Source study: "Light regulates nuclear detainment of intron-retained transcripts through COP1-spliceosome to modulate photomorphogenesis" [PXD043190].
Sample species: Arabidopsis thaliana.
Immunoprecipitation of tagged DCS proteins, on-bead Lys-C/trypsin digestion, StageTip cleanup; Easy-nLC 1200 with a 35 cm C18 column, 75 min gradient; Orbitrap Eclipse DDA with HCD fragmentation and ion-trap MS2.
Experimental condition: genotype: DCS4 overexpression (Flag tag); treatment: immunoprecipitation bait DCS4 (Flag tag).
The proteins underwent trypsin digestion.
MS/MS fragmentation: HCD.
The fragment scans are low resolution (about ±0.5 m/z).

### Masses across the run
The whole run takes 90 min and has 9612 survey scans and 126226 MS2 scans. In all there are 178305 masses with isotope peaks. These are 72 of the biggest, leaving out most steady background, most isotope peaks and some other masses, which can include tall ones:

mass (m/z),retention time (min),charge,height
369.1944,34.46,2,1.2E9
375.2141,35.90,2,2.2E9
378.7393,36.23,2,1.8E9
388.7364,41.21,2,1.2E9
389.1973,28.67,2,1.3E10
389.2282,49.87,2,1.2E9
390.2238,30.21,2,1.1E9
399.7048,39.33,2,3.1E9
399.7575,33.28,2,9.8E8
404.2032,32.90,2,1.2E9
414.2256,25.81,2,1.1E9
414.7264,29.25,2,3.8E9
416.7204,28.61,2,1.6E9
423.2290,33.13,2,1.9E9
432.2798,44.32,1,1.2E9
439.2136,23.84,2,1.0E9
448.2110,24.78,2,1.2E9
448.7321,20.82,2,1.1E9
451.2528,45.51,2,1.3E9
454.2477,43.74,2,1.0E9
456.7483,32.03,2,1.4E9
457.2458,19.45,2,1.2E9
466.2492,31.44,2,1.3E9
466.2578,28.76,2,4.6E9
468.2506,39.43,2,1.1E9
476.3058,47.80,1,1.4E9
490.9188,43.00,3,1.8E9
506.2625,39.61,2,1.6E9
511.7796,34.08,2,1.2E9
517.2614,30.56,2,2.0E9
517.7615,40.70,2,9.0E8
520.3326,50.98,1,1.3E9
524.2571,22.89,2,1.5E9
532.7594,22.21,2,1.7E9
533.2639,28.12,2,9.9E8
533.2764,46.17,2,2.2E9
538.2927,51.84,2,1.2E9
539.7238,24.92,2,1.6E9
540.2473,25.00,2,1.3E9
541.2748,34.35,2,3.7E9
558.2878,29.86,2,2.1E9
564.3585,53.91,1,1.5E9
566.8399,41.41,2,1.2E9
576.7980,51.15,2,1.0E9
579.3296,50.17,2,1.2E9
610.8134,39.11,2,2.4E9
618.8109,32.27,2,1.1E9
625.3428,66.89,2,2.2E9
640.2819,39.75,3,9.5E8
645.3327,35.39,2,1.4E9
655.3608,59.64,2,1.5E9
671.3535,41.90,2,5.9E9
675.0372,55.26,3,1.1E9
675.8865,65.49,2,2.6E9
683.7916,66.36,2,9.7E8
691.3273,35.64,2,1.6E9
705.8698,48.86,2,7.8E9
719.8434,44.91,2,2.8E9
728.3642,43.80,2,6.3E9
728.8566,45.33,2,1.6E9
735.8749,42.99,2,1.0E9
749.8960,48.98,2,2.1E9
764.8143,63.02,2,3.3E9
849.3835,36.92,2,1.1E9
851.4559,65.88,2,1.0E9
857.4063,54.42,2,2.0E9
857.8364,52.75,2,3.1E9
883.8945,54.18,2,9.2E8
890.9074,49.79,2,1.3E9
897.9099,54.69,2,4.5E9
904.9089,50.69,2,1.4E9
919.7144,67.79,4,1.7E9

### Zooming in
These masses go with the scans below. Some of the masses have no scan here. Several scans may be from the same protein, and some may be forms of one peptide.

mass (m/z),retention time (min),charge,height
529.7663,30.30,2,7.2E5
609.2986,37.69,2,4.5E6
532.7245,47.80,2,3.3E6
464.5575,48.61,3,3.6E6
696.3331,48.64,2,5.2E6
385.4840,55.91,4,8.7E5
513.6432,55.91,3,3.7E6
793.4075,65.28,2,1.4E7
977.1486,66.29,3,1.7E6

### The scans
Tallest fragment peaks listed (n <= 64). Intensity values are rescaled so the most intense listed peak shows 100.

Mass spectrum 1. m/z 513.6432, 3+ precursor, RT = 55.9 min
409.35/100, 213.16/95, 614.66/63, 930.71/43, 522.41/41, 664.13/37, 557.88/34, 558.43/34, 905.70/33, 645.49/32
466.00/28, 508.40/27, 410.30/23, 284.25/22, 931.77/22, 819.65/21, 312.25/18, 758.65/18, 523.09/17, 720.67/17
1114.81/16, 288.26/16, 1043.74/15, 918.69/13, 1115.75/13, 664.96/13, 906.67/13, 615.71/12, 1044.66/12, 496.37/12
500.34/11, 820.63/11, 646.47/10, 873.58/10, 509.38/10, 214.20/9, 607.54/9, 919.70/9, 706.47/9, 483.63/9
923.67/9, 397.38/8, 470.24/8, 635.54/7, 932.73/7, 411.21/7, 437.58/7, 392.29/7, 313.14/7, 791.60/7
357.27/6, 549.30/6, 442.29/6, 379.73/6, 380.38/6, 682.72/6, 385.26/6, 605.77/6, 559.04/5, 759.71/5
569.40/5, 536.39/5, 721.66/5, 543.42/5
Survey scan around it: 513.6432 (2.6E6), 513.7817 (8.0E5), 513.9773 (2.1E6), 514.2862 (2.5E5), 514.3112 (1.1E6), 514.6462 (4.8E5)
Fragment matches:
409.35: y3
508.40: y4
645.49: y5
758.65: y6
873.58: y7
930.71: y8
466.00: y8++
1043.74: y9
522.41: y9++
1114.81: y10
557.88: y10++
664.13: y12++
720.67: y13++
213.16: b2
496.37: b5
392.29: y3-NH3
284.25: a3
397.38: a4
312.25: y2 or b3
614.66: y11++ or b12++
410.30: y3 iso1
509.38: y4 iso1
646.47: y5 iso1
759.71: y6 iso1
931.77: y8 iso1
1044.66: y9 iso1
1115.75: y10 iso1
Best hit: VLVLALGDLHVPHR - high
Protein: Vacuolar protein sorting-associated protein 29 (VPS29, Q9STT2)

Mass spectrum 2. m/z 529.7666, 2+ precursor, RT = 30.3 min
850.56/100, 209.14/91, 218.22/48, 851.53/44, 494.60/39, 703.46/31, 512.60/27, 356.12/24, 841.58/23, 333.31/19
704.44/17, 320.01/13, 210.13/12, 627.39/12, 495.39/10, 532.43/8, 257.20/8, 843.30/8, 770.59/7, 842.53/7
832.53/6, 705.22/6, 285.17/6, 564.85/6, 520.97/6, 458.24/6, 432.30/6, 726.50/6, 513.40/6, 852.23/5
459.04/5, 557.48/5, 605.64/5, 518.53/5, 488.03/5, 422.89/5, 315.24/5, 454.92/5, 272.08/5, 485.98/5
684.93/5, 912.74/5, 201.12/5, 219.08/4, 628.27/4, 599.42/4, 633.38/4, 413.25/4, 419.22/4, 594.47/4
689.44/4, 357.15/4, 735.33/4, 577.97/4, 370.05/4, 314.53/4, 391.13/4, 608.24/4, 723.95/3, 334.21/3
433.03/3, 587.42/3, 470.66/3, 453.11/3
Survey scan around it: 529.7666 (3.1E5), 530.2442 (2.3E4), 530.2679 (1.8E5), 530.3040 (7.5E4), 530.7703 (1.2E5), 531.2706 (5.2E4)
Fragment matches:
218.22: y2
333.31: y3
432.30: y4
703.46: y7
850.56: y8
494.60: y9++
209.14: b2
356.12: b3
413.25: b4
627.39: b6
726.50: b7
841.58: b8
257.20: y5-H2O++
832.53: y8-H2O
599.42: a6
357.15: b3 iso1
628.27: b6 iso1
704.44: y7 iso1
842.53: b8 iso1
851.53: y8 iso1
Best hit: AHFGDVVDAK - high
Protein: Glycine-rich RNA-binding protein 2, mitochondrial (RBG2, Q9SVM8)

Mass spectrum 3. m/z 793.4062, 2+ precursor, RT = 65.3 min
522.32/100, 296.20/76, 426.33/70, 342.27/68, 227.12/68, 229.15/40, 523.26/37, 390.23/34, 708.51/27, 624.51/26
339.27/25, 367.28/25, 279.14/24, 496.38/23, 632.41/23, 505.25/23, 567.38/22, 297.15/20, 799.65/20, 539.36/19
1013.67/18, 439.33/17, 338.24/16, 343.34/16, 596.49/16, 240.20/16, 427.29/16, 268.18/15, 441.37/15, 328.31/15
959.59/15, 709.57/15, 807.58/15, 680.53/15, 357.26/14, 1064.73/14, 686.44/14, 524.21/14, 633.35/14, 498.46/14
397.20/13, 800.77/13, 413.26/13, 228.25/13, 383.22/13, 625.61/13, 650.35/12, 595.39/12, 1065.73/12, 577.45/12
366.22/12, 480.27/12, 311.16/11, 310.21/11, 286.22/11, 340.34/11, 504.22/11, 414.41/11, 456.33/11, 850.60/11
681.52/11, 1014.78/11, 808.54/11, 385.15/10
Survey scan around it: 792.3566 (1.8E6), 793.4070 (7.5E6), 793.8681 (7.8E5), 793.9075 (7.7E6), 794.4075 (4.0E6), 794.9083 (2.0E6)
Fragment matches:
296.20: y2
522.32: y4
650.35: y5
229.15: b2
342.27: b3
441.37: b4
498.46: b5
595.39: b6
708.51: b7
807.58: b8
1064.73: b10
279.14: y2-NH3
504.22: y4-H2O
505.25: y4-NH3
480.27: b5-H2O
577.45: b6-H2O
413.26: a4
567.38: a6
523.26: y4 iso1
709.57: b7 iso1
Best hit: LDLVGPIVEQPEYN - high
Protein: Probable voltage-gated potassium channel subunit beta (KAB1, O23016)

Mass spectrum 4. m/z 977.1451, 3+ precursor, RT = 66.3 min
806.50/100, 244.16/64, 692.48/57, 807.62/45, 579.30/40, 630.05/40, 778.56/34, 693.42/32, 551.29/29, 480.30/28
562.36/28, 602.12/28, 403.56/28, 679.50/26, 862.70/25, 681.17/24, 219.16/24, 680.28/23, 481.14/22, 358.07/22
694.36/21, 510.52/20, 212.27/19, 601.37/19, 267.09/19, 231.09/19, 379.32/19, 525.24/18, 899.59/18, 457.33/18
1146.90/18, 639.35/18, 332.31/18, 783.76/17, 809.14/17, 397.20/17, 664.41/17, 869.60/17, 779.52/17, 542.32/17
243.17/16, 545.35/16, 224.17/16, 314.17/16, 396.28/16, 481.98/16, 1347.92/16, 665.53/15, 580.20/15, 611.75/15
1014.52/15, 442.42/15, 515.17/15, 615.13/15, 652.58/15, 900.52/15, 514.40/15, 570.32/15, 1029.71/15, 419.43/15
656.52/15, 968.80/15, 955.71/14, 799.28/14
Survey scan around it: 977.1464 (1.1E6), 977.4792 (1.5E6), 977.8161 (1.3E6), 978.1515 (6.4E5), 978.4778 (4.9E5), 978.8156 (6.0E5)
Fragment matches:
231.09: y2
562.36: y5
267.09: b2
480.30: b5
579.30: b6
692.48: b7
806.50: b8
899.59: b19++
630.05: b14-H2O++
664.41: a7
580.20: b6 iso1
693.42: b7 iso1
807.62: b8 iso1
Best hit: HEGGVVINPGSATGAYSSINQDVNPSFVL - fairly high
Protein: Vacuolar protein sorting-associated protein 29 (VPS29, Q9STT2)

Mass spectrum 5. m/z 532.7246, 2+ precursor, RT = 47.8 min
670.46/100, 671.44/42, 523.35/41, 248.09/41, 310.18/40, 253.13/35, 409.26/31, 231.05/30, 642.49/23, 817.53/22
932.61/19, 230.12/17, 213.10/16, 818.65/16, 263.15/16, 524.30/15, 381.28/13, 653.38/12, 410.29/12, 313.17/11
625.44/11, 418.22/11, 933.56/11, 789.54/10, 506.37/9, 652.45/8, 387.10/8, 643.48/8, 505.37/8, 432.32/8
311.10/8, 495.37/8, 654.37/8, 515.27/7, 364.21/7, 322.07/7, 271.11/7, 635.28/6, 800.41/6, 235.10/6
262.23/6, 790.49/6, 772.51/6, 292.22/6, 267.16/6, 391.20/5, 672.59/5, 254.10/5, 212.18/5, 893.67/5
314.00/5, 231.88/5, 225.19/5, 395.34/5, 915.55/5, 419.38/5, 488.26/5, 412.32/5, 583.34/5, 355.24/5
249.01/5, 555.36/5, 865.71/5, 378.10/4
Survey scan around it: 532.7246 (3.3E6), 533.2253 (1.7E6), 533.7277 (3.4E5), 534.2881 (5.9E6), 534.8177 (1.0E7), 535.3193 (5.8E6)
Fragment matches:
248.09: y2
395.34: y3
253.13: b2
310.18: b3
409.26: b4
523.35: b5
670.46: b6
817.53: b7
932.61: b8
230.12: y2-H2O
231.05: y2-NH3
235.10: b2-H2O
292.22: b3-H2O
391.20: b4-H2O
505.37: b5-H2O
506.37: b5-NH3
652.45: b6-H2O
653.38: b6-NH3
800.41: b7-NH3
915.55: b8-NH3
225.19: a2
381.28: a4
410.29: b4 iso1
524.30: b5 iso1
671.44: b6 iso1
933.56: b8 iso1
Best hit: DHGVNFFDN - high
Protein: Probable voltage-gated potassium channel subunit beta (KAB1, O23016)

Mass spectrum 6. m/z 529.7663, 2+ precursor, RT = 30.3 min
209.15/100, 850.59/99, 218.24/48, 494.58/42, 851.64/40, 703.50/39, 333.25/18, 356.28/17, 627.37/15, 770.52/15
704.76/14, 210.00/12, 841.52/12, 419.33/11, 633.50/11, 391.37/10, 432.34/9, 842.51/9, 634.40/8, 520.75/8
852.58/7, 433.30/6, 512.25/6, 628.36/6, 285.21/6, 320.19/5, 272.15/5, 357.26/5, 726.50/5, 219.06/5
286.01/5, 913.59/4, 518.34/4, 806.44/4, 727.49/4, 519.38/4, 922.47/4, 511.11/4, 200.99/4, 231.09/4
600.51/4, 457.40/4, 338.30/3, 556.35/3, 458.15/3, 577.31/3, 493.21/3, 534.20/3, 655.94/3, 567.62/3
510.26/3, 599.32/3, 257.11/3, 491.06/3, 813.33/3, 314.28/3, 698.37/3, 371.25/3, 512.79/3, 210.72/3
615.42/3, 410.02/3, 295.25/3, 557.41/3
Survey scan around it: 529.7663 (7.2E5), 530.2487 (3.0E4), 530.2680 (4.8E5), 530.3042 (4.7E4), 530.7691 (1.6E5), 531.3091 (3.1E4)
Same precursor as scan 2 and at about the same time. The peaks in common include that scan's b7, b8, y2, y3, y4, y7, y8 and y9++.
Fragment matches:
218.24: y2
333.25: y3
432.34: y4
703.50: y7
850.59: y8
494.58: y9++
209.15: b2
356.28: b3
627.37: b6
726.50: b7
841.52: b8
338.30: b3-H2O
510.26: b5-H2O
520.75: p-H2O++
357.26: b3 iso1
851.64: y8 iso1
Best hit: AHFGDVVDAK - high
Protein: Glycine-rich RNA-binding protein 2, mitochondrial (RBG2, Q9SVM8)

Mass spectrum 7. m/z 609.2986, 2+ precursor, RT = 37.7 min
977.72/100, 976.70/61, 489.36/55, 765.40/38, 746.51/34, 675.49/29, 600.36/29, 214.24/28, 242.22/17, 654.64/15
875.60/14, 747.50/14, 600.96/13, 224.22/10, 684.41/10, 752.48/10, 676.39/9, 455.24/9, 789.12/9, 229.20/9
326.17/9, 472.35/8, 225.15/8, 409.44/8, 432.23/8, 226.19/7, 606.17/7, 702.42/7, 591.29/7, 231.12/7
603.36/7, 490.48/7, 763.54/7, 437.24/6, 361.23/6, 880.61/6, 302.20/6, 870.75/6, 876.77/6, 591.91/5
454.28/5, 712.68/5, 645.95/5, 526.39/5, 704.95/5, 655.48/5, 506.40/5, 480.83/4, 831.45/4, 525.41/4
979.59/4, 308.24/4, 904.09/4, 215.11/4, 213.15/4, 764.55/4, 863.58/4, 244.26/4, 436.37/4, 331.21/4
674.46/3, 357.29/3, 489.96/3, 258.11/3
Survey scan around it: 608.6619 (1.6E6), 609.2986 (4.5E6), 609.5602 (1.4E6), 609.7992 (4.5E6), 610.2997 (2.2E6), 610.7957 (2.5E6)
Fragment matches:
361.23: y3
432.23: y4
489.36: y5
675.49: y6
746.51: y7
875.60: y8
976.70: y9
242.22: b2
472.35: b4
224.22: b2-H2O
326.17: b3-NH3
454.28: b4-H2O
455.24: b4-NH3
525.41: b5-H2O
526.39: b5-NH3
214.24: a2
600.36: p-H2O++
676.39: y6 iso1
747.50: y7 iso1
876.77: y8 iso1
Best hit: QITEAWGAADR - high
Protein: Probable voltage-gated potassium channel subunit beta (KAB1, O23016)

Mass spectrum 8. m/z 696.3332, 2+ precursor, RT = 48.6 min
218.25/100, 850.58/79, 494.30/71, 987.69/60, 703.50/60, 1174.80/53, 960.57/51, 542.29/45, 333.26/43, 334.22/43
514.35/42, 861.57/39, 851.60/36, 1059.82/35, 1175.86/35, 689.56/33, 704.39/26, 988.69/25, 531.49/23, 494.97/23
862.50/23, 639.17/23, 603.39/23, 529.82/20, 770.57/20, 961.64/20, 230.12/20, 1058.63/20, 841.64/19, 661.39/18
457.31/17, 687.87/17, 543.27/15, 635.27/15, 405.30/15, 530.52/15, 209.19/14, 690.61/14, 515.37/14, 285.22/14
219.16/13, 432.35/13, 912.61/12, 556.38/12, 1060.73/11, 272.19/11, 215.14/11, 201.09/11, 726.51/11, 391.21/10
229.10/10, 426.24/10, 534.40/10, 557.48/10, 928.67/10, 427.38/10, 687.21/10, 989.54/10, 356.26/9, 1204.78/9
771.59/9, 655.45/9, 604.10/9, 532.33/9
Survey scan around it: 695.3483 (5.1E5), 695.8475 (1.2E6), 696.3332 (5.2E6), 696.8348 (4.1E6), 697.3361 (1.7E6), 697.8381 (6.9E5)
Against scan 2, the neutral mass is about 333.13 Da heavier. The peaks in common include that scan's y2, y3, y4, y7, y8 and y9++. Moved by the same mass: scan 2's b2 to 542.29 (b5 here), b3 to 689.56 (b6 here), b6 to 960.57 (b9 here), b7 to 1059.82 (b10 here), b8 to 1174.80 (b11 here).
Fragment matches:
218.25: y2
333.26: y3
432.35: y4
531.49: y5
703.50: y7
850.58: y8
987.69: y9
494.30: y9++
1058.63: y10
639.17: y12++
405.30: b4
542.29: b5
689.56: b6
861.57: b8
960.57: b9
1059.82: b10
1174.80: b11
514.35: a5 or y5-NH3
532.33: y5 iso1
543.27: b5 iso1
690.61: b6 iso1
704.39: y7 iso1
851.60: y8 iso1
862.50: b8 iso1
961.64: b9 iso1
988.69: y9 iso1
1060.73: b10 iso1
1175.86: b11 iso1
Best hit: DAFAHFGDVVDAK - high
Protein: Glycine-rich RNA-binding protein 2, mitochondrial (RBG2, Q9SVM8)

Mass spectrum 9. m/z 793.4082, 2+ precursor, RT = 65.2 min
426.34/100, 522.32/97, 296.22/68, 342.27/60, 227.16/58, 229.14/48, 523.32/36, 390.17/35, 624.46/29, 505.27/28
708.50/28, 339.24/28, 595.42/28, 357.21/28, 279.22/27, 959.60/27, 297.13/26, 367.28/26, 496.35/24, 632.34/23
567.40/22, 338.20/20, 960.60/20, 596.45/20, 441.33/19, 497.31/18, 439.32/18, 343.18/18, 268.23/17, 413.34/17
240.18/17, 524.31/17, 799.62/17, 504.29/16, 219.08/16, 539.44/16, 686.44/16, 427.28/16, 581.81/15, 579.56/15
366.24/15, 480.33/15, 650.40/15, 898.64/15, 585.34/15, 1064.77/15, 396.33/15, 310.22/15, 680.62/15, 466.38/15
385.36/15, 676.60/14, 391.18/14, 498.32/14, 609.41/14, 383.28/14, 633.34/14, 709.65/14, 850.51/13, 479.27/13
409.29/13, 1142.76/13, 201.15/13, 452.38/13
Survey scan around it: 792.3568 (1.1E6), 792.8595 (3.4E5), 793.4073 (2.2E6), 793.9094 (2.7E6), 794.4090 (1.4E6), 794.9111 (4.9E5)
The same precursor as scan 3 and at about the same time. The peaks in common include scan 3's b4, b5, b6, b7, b10, y2, y4 and y5.
Fragment matches:
296.22: y2
522.32: y4
650.40: y5
229.14: b2
342.27: b3
441.33: b4
498.32: b5
595.42: b6
708.50: b7
1064.77: b10
504.29: y4-H2O
505.27: y4-NH3
632.34: y5-H2O
480.33: b5-H2O
201.15: a2
413.34: a4
567.40: a6
523.32: y4 iso1
709.65: b7 iso1
Best hit: LDLVGPIVEQPEYN - high
Protein: Probable voltage-gated potassium channel subunit beta (KAB1, O23016)

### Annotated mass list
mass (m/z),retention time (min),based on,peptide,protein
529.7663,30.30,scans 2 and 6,AHFGDVVDAK,RBG2
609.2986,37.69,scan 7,QITEAWGAADR,KAB1
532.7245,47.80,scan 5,DHGVNFFDN,KAB1
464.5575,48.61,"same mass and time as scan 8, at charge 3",DAFAHFGDVVDAK,RBG2
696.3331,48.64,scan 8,DAFAHFGDVVDAK,RBG2
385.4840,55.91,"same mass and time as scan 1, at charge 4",VLVLALGDLHVPHR,VPS29
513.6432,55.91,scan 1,VLVLALGDLHVPHR,VPS29
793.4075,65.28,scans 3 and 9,LDLVGPIVEQPEYN,KAB1
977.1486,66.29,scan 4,HEGGVVINPGSATGAYSSINQDVNPSFVL,VPS29

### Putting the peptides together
- Scans 1 and 4: 2 peptides of Vacuolar protein sorting-associated protein 29 (VPS29, Q9STT2). These scans cover residues 2-15 and 125-153 of its 190 residues.
- Scans 2, 6 and 8: 2 peptides of Glycine-rich RNA-binding protein 2, mitochondrial (RBG2, Q9SVM8). These scans cover residues 53-65 of its 158 residues.
- Scans 3, 5, 7 and 9: 3 peptides of Probable voltage-gated potassium channel subunit beta (KAB1, O23016). These scans cover residues 42-50 and 158-182 of its 328 residues.